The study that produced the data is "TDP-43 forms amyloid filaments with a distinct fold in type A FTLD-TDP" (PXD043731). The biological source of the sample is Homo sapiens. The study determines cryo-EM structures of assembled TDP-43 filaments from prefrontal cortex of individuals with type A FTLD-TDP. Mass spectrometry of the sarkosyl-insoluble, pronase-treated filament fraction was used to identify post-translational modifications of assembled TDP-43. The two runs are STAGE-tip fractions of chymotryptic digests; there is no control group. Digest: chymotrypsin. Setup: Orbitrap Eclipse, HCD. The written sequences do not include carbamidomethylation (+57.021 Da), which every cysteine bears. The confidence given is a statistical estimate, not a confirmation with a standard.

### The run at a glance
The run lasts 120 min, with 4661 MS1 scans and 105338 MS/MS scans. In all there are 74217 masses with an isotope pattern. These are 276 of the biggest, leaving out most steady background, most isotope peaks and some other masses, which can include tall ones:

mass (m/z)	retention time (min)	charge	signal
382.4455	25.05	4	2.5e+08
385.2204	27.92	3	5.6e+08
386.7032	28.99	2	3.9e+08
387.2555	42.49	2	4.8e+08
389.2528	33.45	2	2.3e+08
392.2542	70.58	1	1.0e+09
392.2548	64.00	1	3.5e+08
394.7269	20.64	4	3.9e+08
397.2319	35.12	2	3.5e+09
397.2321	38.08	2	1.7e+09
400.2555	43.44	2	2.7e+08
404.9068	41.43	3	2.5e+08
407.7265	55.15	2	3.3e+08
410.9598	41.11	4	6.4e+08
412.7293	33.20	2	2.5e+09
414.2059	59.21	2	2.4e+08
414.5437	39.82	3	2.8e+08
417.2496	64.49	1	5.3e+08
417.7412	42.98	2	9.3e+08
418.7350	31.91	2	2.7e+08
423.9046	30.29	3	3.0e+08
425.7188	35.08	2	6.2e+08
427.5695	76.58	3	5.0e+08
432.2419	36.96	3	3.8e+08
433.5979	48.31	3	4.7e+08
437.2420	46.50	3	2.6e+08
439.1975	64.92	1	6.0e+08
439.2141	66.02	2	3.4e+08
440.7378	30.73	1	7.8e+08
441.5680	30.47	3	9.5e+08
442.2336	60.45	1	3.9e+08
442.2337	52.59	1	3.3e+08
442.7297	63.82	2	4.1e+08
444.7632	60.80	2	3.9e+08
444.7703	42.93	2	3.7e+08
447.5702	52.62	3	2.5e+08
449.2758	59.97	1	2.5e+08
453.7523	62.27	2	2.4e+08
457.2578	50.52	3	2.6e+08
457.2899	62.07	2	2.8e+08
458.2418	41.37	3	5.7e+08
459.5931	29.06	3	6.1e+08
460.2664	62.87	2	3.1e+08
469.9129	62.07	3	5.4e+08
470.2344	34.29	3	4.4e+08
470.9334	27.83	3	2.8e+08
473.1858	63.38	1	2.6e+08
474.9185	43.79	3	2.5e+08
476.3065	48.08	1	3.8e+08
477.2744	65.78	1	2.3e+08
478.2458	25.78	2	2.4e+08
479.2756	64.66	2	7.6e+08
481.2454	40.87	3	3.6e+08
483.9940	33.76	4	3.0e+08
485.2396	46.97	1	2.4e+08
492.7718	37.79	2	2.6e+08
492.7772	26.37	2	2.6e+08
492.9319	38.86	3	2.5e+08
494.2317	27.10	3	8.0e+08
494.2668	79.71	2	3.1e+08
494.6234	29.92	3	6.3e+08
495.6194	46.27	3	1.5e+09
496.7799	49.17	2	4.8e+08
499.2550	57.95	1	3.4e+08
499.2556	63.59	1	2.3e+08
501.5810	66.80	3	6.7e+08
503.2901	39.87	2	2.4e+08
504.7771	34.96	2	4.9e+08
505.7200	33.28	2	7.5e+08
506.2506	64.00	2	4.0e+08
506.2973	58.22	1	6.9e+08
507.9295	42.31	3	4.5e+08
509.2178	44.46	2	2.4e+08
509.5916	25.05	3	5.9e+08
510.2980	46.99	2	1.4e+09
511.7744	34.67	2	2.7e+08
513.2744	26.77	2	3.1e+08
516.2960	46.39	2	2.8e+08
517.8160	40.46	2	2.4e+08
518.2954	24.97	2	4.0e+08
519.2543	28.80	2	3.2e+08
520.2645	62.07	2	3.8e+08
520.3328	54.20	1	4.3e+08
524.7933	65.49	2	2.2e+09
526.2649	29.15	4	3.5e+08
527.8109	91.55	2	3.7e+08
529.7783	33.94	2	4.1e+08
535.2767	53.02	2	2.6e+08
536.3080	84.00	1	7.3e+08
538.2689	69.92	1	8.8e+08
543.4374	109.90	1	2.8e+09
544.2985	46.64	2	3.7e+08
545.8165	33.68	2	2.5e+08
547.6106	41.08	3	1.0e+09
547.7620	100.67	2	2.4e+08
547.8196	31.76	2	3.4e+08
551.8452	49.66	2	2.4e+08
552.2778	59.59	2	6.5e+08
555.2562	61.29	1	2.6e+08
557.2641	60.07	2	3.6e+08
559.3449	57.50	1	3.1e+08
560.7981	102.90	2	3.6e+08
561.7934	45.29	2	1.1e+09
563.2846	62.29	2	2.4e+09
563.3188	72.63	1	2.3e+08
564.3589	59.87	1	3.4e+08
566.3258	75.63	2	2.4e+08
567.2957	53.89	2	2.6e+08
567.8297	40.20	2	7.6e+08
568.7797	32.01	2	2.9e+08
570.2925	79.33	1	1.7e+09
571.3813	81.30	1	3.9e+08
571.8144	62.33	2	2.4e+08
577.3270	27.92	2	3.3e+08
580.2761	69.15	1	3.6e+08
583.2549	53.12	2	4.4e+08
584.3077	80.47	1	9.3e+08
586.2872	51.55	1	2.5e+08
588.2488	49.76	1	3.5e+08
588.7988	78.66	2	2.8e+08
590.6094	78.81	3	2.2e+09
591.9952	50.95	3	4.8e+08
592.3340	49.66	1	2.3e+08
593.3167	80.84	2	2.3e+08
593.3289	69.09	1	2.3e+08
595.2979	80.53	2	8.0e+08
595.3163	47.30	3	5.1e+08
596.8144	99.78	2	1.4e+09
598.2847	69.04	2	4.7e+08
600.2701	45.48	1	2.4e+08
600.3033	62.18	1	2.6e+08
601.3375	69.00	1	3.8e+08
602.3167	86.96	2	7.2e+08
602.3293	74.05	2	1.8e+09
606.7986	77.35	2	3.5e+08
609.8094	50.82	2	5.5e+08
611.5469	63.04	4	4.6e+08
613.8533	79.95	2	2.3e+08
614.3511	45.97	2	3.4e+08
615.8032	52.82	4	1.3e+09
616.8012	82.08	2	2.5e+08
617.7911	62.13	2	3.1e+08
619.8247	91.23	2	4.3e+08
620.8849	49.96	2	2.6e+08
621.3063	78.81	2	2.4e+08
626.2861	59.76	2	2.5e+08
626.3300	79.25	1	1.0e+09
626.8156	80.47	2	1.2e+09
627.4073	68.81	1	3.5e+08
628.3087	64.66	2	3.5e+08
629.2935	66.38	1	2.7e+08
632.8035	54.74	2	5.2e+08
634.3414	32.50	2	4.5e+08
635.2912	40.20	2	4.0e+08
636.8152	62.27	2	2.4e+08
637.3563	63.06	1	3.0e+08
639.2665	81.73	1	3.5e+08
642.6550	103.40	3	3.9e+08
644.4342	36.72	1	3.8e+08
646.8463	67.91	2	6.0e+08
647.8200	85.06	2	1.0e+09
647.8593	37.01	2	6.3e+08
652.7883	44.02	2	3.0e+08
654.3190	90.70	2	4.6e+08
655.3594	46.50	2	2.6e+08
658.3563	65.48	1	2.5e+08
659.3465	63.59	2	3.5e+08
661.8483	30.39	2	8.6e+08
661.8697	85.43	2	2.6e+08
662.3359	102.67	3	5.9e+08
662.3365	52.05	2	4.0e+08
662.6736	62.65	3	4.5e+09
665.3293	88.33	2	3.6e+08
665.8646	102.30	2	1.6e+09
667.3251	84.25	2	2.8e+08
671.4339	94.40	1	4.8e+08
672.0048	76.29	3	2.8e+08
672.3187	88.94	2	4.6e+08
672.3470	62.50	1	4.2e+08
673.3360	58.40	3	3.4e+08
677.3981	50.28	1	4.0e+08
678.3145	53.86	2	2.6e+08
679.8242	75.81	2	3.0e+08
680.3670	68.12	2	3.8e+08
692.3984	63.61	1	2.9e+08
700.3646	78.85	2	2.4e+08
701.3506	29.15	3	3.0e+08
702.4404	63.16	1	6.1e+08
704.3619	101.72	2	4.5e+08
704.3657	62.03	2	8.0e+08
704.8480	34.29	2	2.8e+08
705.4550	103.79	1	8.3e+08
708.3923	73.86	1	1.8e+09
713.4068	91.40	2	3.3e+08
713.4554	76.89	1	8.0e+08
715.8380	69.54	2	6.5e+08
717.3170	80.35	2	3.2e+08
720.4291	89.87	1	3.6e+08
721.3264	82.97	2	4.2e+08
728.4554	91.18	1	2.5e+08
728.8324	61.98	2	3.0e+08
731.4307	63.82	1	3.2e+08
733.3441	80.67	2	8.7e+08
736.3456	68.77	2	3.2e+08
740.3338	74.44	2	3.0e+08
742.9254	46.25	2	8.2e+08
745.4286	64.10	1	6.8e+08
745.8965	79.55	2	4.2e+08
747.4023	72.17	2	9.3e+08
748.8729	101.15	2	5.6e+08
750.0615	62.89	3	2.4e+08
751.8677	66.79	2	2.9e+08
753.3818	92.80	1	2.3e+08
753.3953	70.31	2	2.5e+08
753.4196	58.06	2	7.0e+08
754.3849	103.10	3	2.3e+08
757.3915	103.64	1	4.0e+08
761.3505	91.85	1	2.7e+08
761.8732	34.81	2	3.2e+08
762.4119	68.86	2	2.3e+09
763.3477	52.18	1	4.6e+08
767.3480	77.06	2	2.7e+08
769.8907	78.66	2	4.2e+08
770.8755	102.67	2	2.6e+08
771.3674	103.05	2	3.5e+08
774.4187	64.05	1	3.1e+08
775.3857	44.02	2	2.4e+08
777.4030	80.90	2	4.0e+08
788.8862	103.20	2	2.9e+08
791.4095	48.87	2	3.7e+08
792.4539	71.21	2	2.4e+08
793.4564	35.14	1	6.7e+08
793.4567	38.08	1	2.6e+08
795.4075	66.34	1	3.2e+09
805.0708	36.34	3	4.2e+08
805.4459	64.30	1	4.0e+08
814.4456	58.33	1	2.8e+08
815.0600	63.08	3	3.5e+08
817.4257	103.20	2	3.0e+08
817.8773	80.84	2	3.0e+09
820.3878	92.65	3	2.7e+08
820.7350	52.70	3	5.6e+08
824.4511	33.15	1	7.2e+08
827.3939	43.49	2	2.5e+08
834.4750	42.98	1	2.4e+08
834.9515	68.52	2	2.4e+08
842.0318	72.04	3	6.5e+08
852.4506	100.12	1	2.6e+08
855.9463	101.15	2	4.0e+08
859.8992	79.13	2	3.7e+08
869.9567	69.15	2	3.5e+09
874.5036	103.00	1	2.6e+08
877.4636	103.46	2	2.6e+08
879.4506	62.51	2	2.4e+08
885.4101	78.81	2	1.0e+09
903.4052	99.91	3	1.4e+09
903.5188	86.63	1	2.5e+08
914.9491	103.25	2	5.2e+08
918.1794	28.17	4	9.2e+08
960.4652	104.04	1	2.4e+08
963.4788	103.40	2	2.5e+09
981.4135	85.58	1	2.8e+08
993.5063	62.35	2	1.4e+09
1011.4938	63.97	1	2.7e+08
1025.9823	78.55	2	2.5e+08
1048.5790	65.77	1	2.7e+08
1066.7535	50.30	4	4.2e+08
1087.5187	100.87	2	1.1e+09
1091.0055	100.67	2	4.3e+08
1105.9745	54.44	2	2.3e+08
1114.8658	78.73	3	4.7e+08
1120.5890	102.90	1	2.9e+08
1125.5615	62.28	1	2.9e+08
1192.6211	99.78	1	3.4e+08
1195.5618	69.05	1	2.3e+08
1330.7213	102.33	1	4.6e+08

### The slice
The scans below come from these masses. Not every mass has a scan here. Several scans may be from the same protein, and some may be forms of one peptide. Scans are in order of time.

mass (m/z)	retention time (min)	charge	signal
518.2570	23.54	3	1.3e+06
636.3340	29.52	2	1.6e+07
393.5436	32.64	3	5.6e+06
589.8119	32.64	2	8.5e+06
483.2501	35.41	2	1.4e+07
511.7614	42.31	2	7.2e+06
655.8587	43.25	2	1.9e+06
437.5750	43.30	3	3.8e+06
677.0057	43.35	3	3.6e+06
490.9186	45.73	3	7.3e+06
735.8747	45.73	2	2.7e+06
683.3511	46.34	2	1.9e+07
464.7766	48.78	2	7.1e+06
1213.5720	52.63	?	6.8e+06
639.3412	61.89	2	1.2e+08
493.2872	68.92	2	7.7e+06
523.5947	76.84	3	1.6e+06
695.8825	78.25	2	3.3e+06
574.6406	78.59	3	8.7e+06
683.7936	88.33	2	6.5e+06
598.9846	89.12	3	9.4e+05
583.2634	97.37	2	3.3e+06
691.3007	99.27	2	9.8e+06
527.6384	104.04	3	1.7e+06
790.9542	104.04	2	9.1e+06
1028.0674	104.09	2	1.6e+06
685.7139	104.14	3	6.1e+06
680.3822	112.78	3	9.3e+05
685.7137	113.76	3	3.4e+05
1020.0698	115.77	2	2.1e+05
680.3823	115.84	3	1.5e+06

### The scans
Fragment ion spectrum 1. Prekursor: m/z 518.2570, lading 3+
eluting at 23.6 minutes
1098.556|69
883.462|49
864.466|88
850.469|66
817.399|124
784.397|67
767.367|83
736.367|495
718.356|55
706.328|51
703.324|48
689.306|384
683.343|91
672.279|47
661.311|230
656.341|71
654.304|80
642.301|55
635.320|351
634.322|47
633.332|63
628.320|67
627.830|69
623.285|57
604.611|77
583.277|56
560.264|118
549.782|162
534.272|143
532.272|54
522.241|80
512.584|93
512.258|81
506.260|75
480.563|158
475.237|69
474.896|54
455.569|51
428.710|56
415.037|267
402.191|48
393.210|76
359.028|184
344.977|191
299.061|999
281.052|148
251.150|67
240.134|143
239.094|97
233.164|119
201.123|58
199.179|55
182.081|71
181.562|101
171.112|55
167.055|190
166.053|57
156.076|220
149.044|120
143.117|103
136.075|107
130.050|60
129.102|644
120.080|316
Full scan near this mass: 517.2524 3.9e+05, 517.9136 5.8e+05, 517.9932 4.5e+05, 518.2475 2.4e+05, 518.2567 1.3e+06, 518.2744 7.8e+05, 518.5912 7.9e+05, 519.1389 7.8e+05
Interpreted peaks: {"534.272": "y4", "635.320": "y5", "736.367": "y6", "864.466": "y7", "402.191": "b3", "560.264": "b5", "689.306": "b6", "817.399": "b7", "718.356": "y6-H2O", "672.279": "b6-NH3", "661.311": "a6", "512.258": "p-H2O^3", "512.584": "p-NH3^3"}
Best hit: RMNTGEKTTMRDL [high]

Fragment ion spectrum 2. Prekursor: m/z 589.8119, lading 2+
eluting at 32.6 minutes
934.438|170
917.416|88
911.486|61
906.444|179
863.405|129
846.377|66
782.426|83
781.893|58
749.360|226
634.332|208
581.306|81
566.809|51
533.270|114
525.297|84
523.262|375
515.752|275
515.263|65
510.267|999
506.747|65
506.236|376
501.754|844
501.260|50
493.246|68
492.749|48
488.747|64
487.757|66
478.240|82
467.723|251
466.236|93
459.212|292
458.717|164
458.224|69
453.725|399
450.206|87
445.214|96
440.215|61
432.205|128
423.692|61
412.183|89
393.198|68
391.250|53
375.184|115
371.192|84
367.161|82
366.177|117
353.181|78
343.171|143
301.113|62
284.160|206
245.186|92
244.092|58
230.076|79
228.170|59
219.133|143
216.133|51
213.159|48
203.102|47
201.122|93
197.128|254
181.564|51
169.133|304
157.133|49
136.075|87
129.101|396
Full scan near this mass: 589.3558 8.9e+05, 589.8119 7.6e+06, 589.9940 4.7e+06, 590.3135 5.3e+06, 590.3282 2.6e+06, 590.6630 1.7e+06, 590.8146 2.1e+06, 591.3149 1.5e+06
Interpreted peaks: {"245.186": "y2", "343.171": "b3", "506.236": "b4", "634.332": "b5", "749.360": "b6", "375.184": "b6^2", "863.405": "b7", "432.205": "b7^2", "934.438": "b8", "467.723": "b8^2", "366.177": "b6-H2O^2", "846.377": "b7-NH3", "423.692": "b7-NH3^2", "917.416": "b8-NH3", "458.717": "b8-H2O^2", "459.212": "b8-NH3^2", "515.263": "b9-H2O^2", "515.752": "b9-NH3^2", "478.240": "a4", "906.444": "a8", "301.113": "int DNA", "136.075": "imm. Y"}
Best hit: RGEYKDNALL [high]

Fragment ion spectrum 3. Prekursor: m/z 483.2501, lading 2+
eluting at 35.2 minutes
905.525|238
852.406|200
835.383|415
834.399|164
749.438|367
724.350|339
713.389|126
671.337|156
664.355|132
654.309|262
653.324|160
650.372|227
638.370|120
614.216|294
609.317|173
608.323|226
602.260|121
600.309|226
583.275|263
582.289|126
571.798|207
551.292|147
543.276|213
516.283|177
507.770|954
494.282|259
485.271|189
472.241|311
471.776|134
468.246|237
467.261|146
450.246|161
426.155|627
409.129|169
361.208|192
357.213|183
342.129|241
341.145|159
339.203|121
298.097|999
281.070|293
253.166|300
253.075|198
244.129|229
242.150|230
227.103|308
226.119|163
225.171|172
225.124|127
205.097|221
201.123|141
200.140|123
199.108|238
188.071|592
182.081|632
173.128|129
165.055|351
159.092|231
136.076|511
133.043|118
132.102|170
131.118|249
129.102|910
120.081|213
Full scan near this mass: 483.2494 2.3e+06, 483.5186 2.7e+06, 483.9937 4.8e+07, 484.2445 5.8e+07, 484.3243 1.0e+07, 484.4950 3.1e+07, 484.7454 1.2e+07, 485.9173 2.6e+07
Interpreted peaks: {"182.081": "y1", "724.350": "y6", "852.406": "y7", "242.150": "b2", "485.271": "b4", "713.389": "b6", "834.399": "y7-H2O", "835.383": "y7-NH3", "225.124": "b2-NH3", "467.261": "b4-H2O", "468.246": "b4-NH3", "357.213": "int DKL", "472.241": "int DKLD", "136.076": "imm. Y"}
Best hit: IQDKLDAY [high]

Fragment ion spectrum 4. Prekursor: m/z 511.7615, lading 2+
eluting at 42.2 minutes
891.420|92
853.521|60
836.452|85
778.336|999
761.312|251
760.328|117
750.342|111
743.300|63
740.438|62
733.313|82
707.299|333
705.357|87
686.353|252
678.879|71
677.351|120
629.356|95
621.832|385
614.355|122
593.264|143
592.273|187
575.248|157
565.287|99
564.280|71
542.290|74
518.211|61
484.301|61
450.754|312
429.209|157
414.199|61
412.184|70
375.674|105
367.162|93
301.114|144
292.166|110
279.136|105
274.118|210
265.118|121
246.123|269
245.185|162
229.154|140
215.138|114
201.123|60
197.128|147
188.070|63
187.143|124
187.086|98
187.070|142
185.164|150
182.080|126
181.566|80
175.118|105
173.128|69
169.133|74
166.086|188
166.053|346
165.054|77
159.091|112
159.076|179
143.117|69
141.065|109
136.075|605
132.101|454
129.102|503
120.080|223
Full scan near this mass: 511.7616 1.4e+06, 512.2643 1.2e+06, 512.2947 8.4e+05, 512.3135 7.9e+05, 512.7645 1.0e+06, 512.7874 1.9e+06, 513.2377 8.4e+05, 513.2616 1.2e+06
Against scan 2, this peptide measures about 156.10 Da lighter. Shared peaks include scan 2's y2. Shifted by that mass: that scan's b3 to 187.070 (b2 here), b6 to 593.264 (b5 here), b7 to 707.299 (b6 here), b8 to 778.336 (b7 here).
Interpreted peaks: {"132.101": "y1", "245.185": "y2", "836.452": "y7", "187.070": "b2", "593.264": "b5", "707.299": "b6", "778.336": "b7", "891.420": "b8", "575.248": "b5-H2O", "760.328": "b7-H2O", "761.312": "b7-NH3", "159.076": "a2", "750.342": "a7", "301.114": "int DNA", "414.199": "int DNAL", "429.209": "int KDNA", "136.075": "imm. Y"}
Best hit: GEYKDNALL [high]

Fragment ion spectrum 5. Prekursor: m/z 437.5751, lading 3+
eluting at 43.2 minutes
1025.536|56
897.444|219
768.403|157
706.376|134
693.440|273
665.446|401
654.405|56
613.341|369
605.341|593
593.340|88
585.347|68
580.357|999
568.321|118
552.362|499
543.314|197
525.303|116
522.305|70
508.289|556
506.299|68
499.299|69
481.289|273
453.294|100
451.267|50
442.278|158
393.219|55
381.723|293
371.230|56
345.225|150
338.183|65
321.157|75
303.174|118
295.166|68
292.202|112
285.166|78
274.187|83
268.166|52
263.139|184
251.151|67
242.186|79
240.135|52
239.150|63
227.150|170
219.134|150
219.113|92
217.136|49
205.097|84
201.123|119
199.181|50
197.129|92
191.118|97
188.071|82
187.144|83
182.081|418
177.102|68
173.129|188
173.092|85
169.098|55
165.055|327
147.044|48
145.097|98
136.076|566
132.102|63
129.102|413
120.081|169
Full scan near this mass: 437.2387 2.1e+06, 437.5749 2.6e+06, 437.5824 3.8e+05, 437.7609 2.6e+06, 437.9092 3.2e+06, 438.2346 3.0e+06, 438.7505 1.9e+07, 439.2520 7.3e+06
Interpreted peaks: {"182.081": "y1", "338.183": "y2", "508.289": "y4", "605.341": "y5", "303.174": "y5^2", "768.403": "y6", "897.444": "y7", "1025.536": "y8", "173.092": "b2", "543.314": "b5", "706.376": "b6", "321.157": "y2-NH3", "268.166": "b3-H2O", "525.303": "b5-H2O", "145.097": "a2", "371.230": "int LKE", "136.076": "imm. Y"}
Best hit: ATLKEYPAVRY [high]

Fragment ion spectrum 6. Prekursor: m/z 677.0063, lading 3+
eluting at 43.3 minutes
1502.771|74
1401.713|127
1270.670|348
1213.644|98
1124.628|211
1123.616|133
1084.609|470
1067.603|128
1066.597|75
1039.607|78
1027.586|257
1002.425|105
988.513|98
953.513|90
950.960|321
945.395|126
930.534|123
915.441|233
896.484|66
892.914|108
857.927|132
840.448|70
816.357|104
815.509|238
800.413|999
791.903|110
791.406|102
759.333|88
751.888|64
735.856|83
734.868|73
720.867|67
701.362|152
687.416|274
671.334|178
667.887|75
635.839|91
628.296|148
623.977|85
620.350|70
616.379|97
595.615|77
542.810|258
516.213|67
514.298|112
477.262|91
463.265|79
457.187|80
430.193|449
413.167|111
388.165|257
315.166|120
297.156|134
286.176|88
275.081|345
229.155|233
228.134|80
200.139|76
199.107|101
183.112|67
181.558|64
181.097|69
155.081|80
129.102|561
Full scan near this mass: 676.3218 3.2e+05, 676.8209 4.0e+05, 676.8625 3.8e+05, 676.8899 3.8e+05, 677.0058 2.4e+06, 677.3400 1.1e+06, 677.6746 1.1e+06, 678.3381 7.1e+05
Interpreted peaks: {"616.379": "y5", "687.416": "y6", "815.509": "y7", "930.534": "y8", "1027.586": "y9", "514.298": "y9^2", "1084.609": "y10", "542.810": "y10^2", "1213.644": "y11", "1270.670": "y12", "635.839": "y12^2", "1401.713": "y13", "701.362": "y13^2", "1502.771": "y14", "751.888": "y14^2", "800.413": "y15^2", "857.927": "y16^2", "915.441": "y17^2", "950.960": "y18^2", "200.139": "b2", "315.166": "b3", "430.193": "b4", "628.296": "b6", "759.333": "b7", "816.357": "b8", "945.395": "b9", "1002.425": "b10", "892.914": "b17^2", "1066.597": "y10-H2O", "791.406": "y15-H2O^2", "791.903": "y15-NH3^2", "183.112": "b2-NH3", "297.156": "b3-H2O", "413.167": "b4-NH3", "671.334": "p-NH3^3", "155.081": "int GP", "181.097": "int PT-H2O", "199.107": "int PT", "516.213": "int PTMGE"}
Best hit: KADDPTMGEGPDKARSQLL [high]

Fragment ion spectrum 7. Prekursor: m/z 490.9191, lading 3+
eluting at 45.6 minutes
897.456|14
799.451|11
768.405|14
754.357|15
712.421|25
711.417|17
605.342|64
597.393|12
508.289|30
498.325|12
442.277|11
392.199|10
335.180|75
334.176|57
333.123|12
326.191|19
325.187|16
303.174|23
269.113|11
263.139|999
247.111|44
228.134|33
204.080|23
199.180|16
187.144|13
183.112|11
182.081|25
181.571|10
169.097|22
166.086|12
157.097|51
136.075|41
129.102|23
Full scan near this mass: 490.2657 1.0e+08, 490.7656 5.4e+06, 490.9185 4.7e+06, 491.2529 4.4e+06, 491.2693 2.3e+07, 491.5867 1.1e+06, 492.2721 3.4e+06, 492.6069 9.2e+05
Against scan 5, this peptide measures about 160.03 Da heavier. Shared peaks include that scan's y1, y4, y5, y5^2 and y6. Moved by the same mass: that scan's b2 to 333.123 (b3 here).
Interpreted peaks: {"182.081": "y1", "508.289": "y4", "605.342": "y5", "303.174": "y5^2", "768.405": "y6", "333.123": "b3", "204.080": "a2", "136.075": "imm. Y"}
Best hit: CATLKEYPAVRY [fairly high]

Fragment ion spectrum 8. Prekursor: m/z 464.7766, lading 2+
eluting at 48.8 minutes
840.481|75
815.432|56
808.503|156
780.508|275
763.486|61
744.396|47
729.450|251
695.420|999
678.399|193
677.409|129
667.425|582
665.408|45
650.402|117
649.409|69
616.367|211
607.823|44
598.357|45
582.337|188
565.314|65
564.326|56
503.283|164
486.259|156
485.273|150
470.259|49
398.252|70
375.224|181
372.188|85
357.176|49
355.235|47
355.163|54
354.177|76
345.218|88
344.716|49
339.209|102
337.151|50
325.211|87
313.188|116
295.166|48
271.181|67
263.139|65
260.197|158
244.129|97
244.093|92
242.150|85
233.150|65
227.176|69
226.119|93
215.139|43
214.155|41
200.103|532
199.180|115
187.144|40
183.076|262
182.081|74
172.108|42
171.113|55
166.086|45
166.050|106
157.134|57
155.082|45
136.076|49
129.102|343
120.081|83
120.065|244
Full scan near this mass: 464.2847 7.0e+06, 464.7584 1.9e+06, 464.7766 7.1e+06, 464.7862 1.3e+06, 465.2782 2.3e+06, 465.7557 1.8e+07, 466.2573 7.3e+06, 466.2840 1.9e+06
Interpreted peaks: {"260.197": "y2", "375.224": "y3", "503.283": "y4", "616.367": "y5", "729.450": "y6", "200.103": "b2", "313.188": "b3", "485.273": "y4-H2O", "486.259": "y4-NH3", "598.357": "y5-H2O", "840.481": "y7-NH3", "183.076": "b2-NH3", "172.108": "a2", "355.235": "int QLI", "357.176": "int IQD", "372.188": "int QDK", "470.259": "int LIQD"}
Best hit: AQLIQDKL [high]

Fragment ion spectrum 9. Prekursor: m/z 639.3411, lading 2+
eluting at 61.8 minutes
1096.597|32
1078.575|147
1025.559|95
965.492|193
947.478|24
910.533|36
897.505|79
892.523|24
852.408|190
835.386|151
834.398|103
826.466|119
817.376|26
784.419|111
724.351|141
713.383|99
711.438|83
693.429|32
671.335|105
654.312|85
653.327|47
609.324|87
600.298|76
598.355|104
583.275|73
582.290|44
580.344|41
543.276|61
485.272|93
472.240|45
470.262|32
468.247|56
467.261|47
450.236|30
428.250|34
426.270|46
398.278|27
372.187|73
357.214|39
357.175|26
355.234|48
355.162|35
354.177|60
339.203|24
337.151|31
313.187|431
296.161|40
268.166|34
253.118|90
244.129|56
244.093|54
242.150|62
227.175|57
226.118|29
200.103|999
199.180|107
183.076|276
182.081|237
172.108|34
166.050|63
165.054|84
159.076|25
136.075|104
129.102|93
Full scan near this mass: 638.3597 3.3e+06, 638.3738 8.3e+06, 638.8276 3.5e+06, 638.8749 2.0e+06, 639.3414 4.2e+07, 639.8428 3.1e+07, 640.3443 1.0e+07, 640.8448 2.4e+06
Compared with scan 3, the neutral mass is about 312.18 Da heavier. Recurring here: that scan's y1, y6 and y7. Moved by the same mass: that scan's b6 to 1025.559 (b9 here).
Interpreted peaks: {"182.081": "y1", "253.118": "y2", "609.324": "y5", "724.351": "y6", "852.408": "y7", "965.492": "y8", "1078.575": "y9", "200.103": "b2", "313.187": "b3", "426.270": "b4", "910.533": "b8", "1025.559": "b9", "1096.597": "b10", "834.398": "y7-H2O", "835.386": "y7-NH3", "947.478": "y8-H2O", "183.076": "b2-NH3", "296.161": "b3-NH3", "892.523": "b8-H2O", "172.108": "a2", "398.278": "a4", "199.180": "int LI-CO", "227.175": "int LI", "242.150": "int QL", "244.093": "int QD", "244.129": "int DK", "355.234": "int QLI", "357.175": "int IQD", "357.214": "int DKL", "372.187": "int QDK", "428.250": "int KLDA", "470.262": "int LIQD", "472.240": "int DKLD", "485.272": "int IQDK", "136.075": "imm. Y"}
Best hit: AQLIQDKLDAY [high]

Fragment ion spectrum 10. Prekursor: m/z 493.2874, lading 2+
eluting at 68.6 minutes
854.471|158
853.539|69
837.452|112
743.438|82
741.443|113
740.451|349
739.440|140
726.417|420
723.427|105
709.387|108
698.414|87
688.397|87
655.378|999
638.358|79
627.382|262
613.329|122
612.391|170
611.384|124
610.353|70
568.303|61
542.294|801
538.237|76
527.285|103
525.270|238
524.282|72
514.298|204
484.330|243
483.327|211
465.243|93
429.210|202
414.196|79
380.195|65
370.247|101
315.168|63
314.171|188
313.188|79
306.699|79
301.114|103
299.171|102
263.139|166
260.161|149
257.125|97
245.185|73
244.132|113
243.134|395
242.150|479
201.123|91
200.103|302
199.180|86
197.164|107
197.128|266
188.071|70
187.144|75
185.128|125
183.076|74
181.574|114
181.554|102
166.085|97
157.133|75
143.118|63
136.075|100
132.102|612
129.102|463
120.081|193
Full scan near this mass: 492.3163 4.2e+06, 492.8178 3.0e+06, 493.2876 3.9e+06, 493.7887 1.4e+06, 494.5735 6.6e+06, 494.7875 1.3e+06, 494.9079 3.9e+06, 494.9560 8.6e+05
Interpreted peaks: {"132.102": "y1", "260.161": "y2", "244.132": "b2", "429.210": "b4", "542.294": "b5", "655.378": "b6", "726.417": "b7", "854.471": "b8", "242.150": "y2-H2O", "243.134": "y2-NH3", "313.188": "y3-H2O", "314.171": "y3-NH3", "611.384": "y6-NH3", "524.282": "b5-H2O", "525.270": "b5-NH3", "263.139": "b5-NH3^2", "638.358": "b6-NH3", "709.387": "b7-NH3", "837.452": "b8-NH3", "514.298": "a5", "627.382": "a6", "157.133": "int AL-CO", "185.128": "int AL", "200.103": "int AQ", "299.171": "int NAL", "301.114": "int DNA", "414.196": "int DNAL"}
Best hit: KDNALLAQL [high]

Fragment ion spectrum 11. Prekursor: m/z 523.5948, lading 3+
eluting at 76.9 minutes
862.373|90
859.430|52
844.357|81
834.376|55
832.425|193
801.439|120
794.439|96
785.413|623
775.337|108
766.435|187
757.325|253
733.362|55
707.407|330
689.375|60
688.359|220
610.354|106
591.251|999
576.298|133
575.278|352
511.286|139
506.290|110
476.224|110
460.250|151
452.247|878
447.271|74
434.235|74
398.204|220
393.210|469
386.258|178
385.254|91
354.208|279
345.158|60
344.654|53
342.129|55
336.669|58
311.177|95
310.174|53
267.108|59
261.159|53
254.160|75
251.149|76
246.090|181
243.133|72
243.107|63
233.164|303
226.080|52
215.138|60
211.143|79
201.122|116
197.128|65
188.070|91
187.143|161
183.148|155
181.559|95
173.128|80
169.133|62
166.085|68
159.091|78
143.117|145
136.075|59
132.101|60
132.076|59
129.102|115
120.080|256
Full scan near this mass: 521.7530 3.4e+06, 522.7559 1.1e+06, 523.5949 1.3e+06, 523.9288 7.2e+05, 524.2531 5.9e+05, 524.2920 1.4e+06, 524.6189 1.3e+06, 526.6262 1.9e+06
Interpreted peaks: {"132.101": "y1", "398.204": "y3", "511.286": "y4", "610.354": "y5", "707.407": "y6", "354.208": "y6^2", "794.439": "y7", "476.224": "b4", "591.251": "b5", "344.654": "b6^2", "775.337": "b7", "862.373": "b8", "243.133": "y2-H2O", "757.325": "b7-H2O", "844.357": "b8-H2O", "834.376": "a8", "447.271": "int PVLH", "120.080": "imm. F"}
Best hit: DRGFDPSSPVLHEL [high]

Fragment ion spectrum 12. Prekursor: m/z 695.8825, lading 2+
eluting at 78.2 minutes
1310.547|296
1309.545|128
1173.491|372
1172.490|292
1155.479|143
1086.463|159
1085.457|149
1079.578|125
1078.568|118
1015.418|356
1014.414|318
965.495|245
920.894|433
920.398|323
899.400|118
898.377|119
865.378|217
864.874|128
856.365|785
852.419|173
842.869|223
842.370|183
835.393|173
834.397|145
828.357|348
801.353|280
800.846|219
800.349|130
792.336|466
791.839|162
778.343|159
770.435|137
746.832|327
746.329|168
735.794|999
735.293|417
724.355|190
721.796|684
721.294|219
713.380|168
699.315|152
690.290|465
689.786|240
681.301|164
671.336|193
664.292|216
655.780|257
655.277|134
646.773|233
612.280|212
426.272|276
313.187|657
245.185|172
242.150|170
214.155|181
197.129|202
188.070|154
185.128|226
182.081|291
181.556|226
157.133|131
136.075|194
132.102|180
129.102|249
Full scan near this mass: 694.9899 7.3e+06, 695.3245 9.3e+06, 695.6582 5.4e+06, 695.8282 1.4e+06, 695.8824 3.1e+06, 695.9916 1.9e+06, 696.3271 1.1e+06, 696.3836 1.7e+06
Compared with scan 9, this peptide measures about 113.08 Da heavier. The peaks in common include scan 9's y1, y6, y7, y8 and y9. Moved by the same mass: scan 9's b2 to 313.187 (b3 here), b3 to 426.272 (b4 here).
Interpreted peaks: {"182.081": "y1", "724.355": "y6", "852.419": "y7", "965.495": "y8", "1078.568": "y9", "185.128": "b2", "313.187": "b3", "426.272": "b4", "834.397": "y7-H2O", "835.393": "y7-NH3", "157.133": "a2", "136.075": "imm. Y", "1079.578": "y9 13C"}
Best hit: LAQLIQDKLDAY [high]

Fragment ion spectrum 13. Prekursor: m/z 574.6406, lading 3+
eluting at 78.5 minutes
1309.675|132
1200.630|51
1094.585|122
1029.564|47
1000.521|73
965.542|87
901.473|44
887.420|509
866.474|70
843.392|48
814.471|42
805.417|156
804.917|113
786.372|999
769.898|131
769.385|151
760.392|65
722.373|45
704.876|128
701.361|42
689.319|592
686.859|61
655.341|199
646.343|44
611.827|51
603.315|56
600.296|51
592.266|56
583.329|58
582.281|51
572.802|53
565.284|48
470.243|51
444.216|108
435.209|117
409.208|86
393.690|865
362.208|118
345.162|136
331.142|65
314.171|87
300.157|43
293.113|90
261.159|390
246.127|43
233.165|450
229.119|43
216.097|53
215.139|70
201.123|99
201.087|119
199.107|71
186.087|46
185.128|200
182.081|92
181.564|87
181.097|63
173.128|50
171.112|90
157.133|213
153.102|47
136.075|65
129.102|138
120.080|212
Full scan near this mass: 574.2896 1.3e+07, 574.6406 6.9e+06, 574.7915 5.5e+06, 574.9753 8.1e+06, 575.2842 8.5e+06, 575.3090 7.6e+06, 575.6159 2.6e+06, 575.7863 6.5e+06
Interpreted peaks: {"409.208": "y3", "866.474": "y7", "965.542": "y8", "1094.585": "y9", "611.827": "y10^2", "1309.675": "y11", "655.341": "y11^2", "704.876": "y12^2", "804.917": "y14^2", "185.128": "b2", "314.171": "b3", "1200.630": "b11", "603.315": "y10-NH3^2", "760.392": "y13-H2O^2", "157.133": "a2", "300.157": "int AEV", "120.080": "imm. F", "805.417": "y14^2 13C"}
Best hit: IAEVSQEVTRSLKDF [high]

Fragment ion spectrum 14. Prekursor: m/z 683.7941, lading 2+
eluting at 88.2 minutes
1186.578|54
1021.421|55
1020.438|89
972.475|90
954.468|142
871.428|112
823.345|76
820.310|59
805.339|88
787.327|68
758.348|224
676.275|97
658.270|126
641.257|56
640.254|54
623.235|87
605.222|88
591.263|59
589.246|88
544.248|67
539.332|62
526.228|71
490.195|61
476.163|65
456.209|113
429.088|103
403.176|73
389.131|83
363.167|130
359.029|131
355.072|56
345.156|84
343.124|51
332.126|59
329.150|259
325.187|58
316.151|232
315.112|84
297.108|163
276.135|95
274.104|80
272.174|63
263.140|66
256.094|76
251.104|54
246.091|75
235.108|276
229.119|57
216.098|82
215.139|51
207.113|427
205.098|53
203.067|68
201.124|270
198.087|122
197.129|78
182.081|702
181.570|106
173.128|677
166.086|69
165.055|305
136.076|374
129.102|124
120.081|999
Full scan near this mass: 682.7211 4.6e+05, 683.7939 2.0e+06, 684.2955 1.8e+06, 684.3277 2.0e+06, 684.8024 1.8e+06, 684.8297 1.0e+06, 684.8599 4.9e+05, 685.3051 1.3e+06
Interpreted peaks: {"182.081": "y1", "329.150": "y2", "201.124": "b2", "316.151": "b3", "589.246": "b6", "676.275": "b7", "823.345": "b8", "526.228": "y4-H2O", "456.209": "b5-H2O", "658.270": "b7-H2O", "805.339": "b8-H2O", "173.128": "a2", "198.087": "int QS-H2O", "203.067": "int DS", "207.113": "int SF-CO", "216.098": "int QS", "229.119": "int LD", "235.108": "int SF", "256.094": "int DSA-H2O", "274.104": "int DSA", "276.135": "int FQ", "345.156": "int SFQ-H2O", "363.167": "int SFQ", "389.131": "int DSAD", "120.081": "imm. F", "136.076": "imm. Y"}
Best hit: SLDSADSFQSFY [high]
Further peaks fit a co-eluting peptide: KNWDDVLTVDY/2 at m/z 684.33, with y2 297.108, b4 544.248, b6 758.348, b7 871.428, b8 972.475, b10 1186.578

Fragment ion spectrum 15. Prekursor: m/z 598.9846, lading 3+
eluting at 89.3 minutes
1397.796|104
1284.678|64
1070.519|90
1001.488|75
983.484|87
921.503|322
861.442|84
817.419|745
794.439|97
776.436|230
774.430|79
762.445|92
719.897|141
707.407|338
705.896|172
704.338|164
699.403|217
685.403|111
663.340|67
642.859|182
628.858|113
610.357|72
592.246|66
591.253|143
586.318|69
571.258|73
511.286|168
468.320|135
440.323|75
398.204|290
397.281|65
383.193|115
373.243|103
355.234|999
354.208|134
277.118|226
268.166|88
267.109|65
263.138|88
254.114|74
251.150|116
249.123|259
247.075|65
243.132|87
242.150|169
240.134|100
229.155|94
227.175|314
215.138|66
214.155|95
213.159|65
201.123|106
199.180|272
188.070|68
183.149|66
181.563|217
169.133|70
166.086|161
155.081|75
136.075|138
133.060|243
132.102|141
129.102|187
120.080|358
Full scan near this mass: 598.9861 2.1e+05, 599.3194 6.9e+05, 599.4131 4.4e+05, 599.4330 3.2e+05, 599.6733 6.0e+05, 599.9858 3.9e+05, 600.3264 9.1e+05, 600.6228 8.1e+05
Compared with scan 11, this peptide measures about 226.17 Da heavier. Shared peaks include that scan's y1, y3, y4, y5, y6, y6^2 and y7. Moved by the same mass: that scan's b5 to 817.419 (b7 here).
Interpreted peaks: {"132.102": "y1", "398.204": "y3", "511.286": "y4", "610.357": "y5", "707.407": "y6", "354.208": "y6^2", "794.439": "y7", "227.175": "b2", "817.419": "b7", "243.132": "y2-H2O", "776.436": "y7-H2O", "983.484": "b9-H2O", "1070.519": "b10-H2O", "199.180": "a2", "120.080": "imm. F"}
Best hit: ILDRGFDPSSPVLHEL [high]

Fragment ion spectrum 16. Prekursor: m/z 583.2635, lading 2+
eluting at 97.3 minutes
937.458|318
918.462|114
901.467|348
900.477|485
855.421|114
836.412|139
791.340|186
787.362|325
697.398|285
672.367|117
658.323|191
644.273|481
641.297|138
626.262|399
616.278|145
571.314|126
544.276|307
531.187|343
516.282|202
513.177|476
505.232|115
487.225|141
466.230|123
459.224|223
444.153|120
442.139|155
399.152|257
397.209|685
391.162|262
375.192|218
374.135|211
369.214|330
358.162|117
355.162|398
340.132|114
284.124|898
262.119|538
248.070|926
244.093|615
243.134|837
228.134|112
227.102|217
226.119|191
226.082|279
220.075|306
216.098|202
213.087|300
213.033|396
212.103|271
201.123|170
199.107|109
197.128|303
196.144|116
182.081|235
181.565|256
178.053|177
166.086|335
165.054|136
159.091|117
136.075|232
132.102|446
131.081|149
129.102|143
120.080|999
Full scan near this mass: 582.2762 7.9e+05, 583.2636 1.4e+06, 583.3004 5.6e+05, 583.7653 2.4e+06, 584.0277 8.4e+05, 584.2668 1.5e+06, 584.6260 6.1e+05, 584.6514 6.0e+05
Interpreted peaks: {"132.102": "y1", "375.192": "y3", "918.462": "y8", "248.070": "b2", "531.187": "b5", "644.273": "b6", "791.340": "b7", "243.134": "y2-H2O", "358.162": "y3-NH3", "505.232": "y4-NH3", "442.139": "b4-H2O", "513.177": "b5-H2O", "626.262": "b6-H2O", "220.075": "a2", "616.278": "a6", "284.124": "int PDA", "391.162": "int FNE", "397.209": "int PDAL", "444.153": "int CPDA", "544.276": "int PDALF", "658.323": "int PDALFN", "120.080": "imm. F"}
Best hit: SCPDALFNEL [high]

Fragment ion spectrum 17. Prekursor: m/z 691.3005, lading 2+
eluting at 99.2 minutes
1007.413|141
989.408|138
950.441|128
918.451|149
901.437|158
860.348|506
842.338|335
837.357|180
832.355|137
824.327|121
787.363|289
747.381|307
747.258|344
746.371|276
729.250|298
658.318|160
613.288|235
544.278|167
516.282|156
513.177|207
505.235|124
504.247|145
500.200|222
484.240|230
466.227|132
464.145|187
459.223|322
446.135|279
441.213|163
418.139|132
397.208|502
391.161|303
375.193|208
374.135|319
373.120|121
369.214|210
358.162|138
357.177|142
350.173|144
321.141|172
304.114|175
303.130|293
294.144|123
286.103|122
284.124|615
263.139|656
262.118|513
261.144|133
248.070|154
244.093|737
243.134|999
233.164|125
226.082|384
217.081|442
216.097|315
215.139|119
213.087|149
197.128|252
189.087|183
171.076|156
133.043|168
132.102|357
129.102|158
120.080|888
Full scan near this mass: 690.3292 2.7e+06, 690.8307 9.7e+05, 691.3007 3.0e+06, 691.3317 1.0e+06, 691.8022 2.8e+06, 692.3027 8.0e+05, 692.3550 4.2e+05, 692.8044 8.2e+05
Compared with scan 16, this peptide measures about 216.07 Da heavier. Shared peaks include that scan's y1 and y8. Shifted by that mass: scan 16's b2 to 464.145 (b4 here), b5 to 747.258 (b7 here), b6 to 860.348 (b8 here), b7 to 1007.413 (b9 here).
Interpreted peaks: {"132.102": "y1", "261.144": "y2", "918.451": "y8", "217.081": "b2", "304.114": "b3", "464.145": "b4", "747.258": "b7", "860.348": "b8", "1007.413": "b9", "243.134": "y2-H2O", "357.177": "y3-H2O", "358.162": "y3-NH3", "504.247": "y4-H2O", "505.235": "y4-NH3", "901.437": "y8-NH3", "286.103": "b3-H2O", "446.135": "b4-H2O", "729.250": "b7-H2O", "842.338": "b8-H2O", "989.408": "b9-H2O", "189.087": "a2", "832.355": "a8", "284.124": "int PDA", "373.120": "int CPD", "391.161": "int FNE", "397.208": "int PDAL", "544.278": "int PDALF", "658.318": "int PDALFN", "120.080": "imm. F", "133.043": "imm. C(cam)"}
Best hit: TDSCPDALFNEL [high]

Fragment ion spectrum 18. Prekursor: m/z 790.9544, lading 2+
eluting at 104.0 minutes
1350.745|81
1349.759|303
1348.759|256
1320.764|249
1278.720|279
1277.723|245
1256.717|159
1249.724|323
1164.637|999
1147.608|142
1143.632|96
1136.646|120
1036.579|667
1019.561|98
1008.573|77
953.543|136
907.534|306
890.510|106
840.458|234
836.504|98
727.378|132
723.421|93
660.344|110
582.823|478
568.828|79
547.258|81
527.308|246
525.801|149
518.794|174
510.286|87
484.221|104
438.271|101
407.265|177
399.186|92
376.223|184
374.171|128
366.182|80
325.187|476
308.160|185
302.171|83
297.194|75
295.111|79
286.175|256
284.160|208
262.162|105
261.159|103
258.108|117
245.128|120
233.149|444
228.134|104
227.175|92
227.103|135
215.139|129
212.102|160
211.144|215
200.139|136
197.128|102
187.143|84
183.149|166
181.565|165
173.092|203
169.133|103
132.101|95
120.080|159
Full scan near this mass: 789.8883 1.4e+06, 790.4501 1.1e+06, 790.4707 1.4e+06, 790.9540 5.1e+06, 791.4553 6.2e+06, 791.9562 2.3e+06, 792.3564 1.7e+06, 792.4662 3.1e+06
Interpreted peaks: {"132.101": "y1", "233.149": "y2", "1143.632": "y10", "1256.717": "y11", "212.102": "b2", "325.187": "b3", "438.271": "b4", "723.421": "b6", "836.504": "b7", "907.534": "b8", "1036.579": "b9", "518.794": "b9^2", "1164.637": "b10", "582.823": "b10^2", "1277.723": "b11", "1348.759": "b12", "215.139": "y2-H2O", "286.175": "y3-H2O", "308.160": "b3-NH3", "890.510": "b8-NH3", "1019.561": "b9-NH3", "510.286": "b9-NH3^2", "1147.608": "b10-NH3", "297.194": "a3", "1136.646": "a10", "1249.724": "a11", "1320.764": "a12", "173.092": "int AT", "183.149": "int PI-CO", "211.144": "int PI", "227.175": "int IL", "258.108": "int EQ", "1278.720": "b11 13C", "1349.759": "b12 13C"}
Best hit: NPILERLAEQIATL [high]

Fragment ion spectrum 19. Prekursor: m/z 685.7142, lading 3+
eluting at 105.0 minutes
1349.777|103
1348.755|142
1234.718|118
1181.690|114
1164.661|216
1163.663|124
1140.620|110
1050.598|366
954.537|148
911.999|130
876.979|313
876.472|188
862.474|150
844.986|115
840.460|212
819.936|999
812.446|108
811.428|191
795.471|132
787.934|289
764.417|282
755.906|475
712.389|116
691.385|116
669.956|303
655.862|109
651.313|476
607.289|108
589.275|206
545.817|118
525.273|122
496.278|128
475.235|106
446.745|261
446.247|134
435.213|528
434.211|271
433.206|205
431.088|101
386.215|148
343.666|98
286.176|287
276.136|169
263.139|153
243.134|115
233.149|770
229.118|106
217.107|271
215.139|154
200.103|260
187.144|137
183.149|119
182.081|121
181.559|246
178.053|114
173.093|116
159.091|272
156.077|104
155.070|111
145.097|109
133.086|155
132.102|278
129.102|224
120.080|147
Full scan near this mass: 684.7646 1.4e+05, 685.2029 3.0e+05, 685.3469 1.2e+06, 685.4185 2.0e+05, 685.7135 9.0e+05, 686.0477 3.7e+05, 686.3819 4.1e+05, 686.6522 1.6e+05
Against scan 18, the neutral mass is about 474.23 Da heavier. The peaks in common include scan 18's y1 and y2. Moved by the same mass, divided by the ion's charge: that scan's b9^2 to 755.906 (b13^2 here), b10^2 to 819.936 (b14^2 here).
Interpreted peaks: {"132.102": "y1", "233.149": "y2", "200.103": "b2", "475.235": "b4", "589.275": "b5", "343.666": "b6^2", "655.862": "b11^2", "691.385": "b12^2", "755.906": "b13^2", "819.936": "b14^2", "876.472": "b15^2", "911.999": "b16^2", "215.139": "y2-H2O", "286.176": "y3-H2O", "229.118": "b4-H2O^2", "525.273": "b5-CH4SO", "811.428": "b14-NH3^2", "876.979": "b15^2 13C"}
Best hit: AQM[Oxidation]KNPILERLAEQIATL [high]

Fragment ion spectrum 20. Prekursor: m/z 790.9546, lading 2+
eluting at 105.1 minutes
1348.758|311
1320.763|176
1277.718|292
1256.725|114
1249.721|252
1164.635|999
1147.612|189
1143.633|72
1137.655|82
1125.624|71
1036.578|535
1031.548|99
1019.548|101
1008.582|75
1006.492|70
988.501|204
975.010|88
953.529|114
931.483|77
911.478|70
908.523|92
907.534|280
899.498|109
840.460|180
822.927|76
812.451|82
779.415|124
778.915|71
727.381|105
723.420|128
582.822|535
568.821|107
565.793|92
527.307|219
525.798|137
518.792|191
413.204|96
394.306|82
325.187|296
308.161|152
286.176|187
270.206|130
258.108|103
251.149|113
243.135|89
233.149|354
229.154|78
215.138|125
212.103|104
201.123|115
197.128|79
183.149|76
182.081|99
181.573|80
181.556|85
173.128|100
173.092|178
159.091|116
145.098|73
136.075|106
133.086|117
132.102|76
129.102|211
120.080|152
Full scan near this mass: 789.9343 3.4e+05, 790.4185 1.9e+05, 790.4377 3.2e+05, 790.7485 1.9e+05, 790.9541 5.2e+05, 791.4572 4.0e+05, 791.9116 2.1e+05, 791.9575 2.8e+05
Same precursor as scan 18. The peaks in common include scan 18's b10, b10^2, b11, b12, y1, y2, y10 and y11.
Interpreted peaks: {"132.102": "y1", "233.149": "y2", "1143.633": "y10", "1256.725": "y11", "212.103": "b2", "325.187": "b3", "723.420": "b6", "907.534": "b8", "1036.578": "b9", "518.792": "b9^2", "1164.635": "b10", "582.822": "b10^2", "1277.718": "b11", "1348.758": "b12", "215.138": "y2-H2O", "286.176": "y3-H2O", "1125.624": "y10-H2O", "308.161": "b3-NH3", "1019.548": "b9-NH3", "1147.612": "b10-NH3", "1008.582": "a9", "1249.721": "a11", "1320.763": "a12", "145.098": "int AT-CO", "173.092": "int AT", "243.135": "int LE", "258.108": "int EQ"}
Best hit: NPILERLAEQIATL [high]

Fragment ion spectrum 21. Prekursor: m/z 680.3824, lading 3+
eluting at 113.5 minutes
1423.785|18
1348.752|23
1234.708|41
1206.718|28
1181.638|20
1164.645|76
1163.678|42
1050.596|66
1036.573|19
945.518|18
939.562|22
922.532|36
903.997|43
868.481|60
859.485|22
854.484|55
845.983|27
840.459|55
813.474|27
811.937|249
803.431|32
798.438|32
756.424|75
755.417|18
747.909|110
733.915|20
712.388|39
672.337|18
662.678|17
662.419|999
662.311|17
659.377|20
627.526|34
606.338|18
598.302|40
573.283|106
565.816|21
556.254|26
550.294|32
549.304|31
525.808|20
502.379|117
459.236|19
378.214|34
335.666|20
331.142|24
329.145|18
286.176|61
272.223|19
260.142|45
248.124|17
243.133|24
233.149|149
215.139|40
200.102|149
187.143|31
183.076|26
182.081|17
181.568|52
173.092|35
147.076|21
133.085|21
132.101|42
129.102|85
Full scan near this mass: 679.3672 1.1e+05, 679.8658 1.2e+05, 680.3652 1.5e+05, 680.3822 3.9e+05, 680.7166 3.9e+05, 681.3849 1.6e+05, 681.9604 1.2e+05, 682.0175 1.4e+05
Compared with scan 19, the neutral mass is about 16.00 Da lighter. Recurring here: scan 19's b2, y1 and y2. Moved by the same mass, divided by the ion's charge: that scan's b4 to 459.236, b5 to 573.283, b6^2 to 335.666, b13^2 to 747.909, b14^2 to 811.937.
Interpreted peaks: {"132.101": "y1", "233.149": "y2", "200.102": "b2", "331.142": "b3", "459.236": "b4", "573.283": "b5", "335.666": "b6^2", "1181.638": "b10", "747.909": "b13^2", "811.937": "b14^2", "868.481": "b15^2", "903.997": "b16^2", "215.139": "y2-H2O", "286.176": "y3-H2O", "845.983": "y15-H2O^2", "183.076": "b2-NH3", "556.254": "b5-NH3", "1348.752": "b12-NH3", "803.431": "b14-NH3^2", "859.485": "b15-H2O^2", "945.518": "b17-H2O^2", "329.145": "int AEQ"}
Best hit: AQMKNPILERLAEQIATL [high]

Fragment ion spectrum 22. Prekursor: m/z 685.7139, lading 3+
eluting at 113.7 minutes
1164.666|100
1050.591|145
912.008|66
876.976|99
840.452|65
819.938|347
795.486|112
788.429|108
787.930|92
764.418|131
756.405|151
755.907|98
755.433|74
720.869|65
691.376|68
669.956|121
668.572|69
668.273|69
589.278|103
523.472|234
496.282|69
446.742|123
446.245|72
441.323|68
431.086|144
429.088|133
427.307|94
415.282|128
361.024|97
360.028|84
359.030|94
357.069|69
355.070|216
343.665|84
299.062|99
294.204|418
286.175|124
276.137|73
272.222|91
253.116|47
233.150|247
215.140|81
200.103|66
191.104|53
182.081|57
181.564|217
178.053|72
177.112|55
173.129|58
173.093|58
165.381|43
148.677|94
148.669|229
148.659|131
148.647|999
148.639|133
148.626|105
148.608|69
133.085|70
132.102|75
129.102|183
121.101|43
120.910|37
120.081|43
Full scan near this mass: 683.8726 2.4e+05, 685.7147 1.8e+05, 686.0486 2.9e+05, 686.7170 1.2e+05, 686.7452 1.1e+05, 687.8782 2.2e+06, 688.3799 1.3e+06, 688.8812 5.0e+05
Same precursor as scan 19, but 9 min later. Shared peaks include scan 19's b5, b6^2, b12^2, b13^2, b14^2, b16^2, y1 and y2.
Interpreted peaks: {"132.102": "y1", "233.150": "y2", "200.103": "b2", "589.278": "b5", "343.665": "b6^2", "691.376": "b12^2", "755.907": "b13^2", "819.938": "b14^2", "912.008": "b16^2", "215.140": "y2-H2O", "286.175": "y3-H2O", "756.405": "b13^2 13C"}
Best hit: AQM[Oxidation]KNPILERLAEQIATL [fairly high]

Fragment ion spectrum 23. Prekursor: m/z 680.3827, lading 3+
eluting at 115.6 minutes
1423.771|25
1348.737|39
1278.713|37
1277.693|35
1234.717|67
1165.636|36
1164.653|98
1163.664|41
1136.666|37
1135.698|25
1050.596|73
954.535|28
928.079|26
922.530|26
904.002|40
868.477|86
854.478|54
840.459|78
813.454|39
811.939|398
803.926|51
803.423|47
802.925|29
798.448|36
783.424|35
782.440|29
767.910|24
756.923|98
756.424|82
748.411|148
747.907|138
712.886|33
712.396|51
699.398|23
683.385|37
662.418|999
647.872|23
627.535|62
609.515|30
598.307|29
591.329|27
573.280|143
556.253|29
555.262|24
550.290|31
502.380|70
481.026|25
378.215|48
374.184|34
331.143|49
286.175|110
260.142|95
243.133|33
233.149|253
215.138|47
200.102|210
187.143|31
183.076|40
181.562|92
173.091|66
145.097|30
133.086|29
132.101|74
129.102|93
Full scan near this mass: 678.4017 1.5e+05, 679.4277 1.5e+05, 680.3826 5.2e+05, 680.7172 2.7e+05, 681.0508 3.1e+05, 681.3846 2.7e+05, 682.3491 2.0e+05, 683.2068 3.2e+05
Same precursor as scan 21, but 2 min later. Shared peaks include scan 21's b3, b5, b13^2, b14^2, b15^2, b16^2, y1 and y2.
Interpreted peaks: {"132.101": "y1", "233.149": "y2", "200.102": "b2", "331.143": "b3", "573.280": "b5", "783.424": "b7", "591.329": "b10^2", "647.872": "b11^2", "683.385": "b12^2", "747.907": "b13^2", "811.939": "b14^2", "868.477": "b15^2", "904.002": "b16^2", "954.535": "b17^2", "215.138": "y2-H2O", "286.175": "y3-H2O", "782.440": "y14-NH3^2", "183.076": "b2-NH3", "555.262": "b5-H2O", "556.253": "b5-NH3", "1277.693": "b11-NH3", "1348.737": "b12-NH3", "802.925": "b14-H2O^2", "803.423": "b14-NH3^2", "374.184": "int MKN", "748.411": "b13^2 13C", "803.926": "b14-NH3^2 13C"}
Best hit: AQMKNPILERLAEQIATL [high]

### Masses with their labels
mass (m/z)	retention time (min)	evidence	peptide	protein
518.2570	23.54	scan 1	RMNTGEKTTMRDL	STXBP1
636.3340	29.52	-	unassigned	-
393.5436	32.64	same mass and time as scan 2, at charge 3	RGEYKDNALL	STXBP1
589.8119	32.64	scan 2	RGEYKDNALL	STXBP1
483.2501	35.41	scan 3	IQDKLDAY	STXBP1
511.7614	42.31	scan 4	GEYKDNALL	STXBP1
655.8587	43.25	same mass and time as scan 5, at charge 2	ATLKEYPAVRY	STXBP1
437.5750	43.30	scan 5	ATLKEYPAVRY	STXBP1
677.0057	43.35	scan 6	KADDPTMGEGPDKARSQLL	STXBP1
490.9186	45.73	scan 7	CATLKEYPAVRY	STXBP1
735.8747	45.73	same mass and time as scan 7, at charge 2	CATLKEYPAVRY	STXBP1
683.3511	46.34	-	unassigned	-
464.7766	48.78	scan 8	AQLIQDKL	STXBP1
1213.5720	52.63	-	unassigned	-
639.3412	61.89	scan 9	AQLIQDKLDAY	STXBP1
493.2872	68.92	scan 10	KDNALLAQL	STXBP1
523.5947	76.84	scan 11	DRGFDPSSPVLHEL	STXBP1
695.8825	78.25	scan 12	LAQLIQDKLDAY	STXBP1
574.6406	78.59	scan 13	IAEVSQEVTRSLKDF	STXBP1
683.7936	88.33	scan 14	SLDSADSFQSFY	STXBP1
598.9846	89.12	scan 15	ILDRGFDPSSPVLHEL	STXBP1
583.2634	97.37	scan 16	SCPDALFNEL	STXBP1
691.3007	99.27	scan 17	TDSCPDALFNEL	STXBP1
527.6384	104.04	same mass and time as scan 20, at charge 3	NPILERLAEQIATL	STXBP1
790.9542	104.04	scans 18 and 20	NPILERLAEQIATL	STXBP1
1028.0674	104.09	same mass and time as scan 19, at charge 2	AQM[Oxidation]KNPILERLAEQIATL	STXBP1
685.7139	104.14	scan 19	AQM[Oxidation]KNPILERLAEQIATL	STXBP1
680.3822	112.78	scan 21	AQMKNPILERLAEQIATL	STXBP1
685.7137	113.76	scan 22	AQM[Oxidation]KNPILERLAEQIATL	STXBP1
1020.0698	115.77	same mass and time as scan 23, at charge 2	AQMKNPILERLAEQIATL	STXBP1
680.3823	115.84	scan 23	AQMKNPILERLAEQIATL	STXBP1

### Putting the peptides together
- Scans 1, 2, 3, 4, 5, 6, 7, 8, 9, 10, 11, 12, 13, 14, 15, 16, 17, 18, 19, 20, 21, 22 and 23: 19 peptides of Syntaxin-binding protein 1 (STXBP1, P61764). These scans cover residues 107-118, 146-157, 162-247, 296-310 and 315-327 of its 594 residues.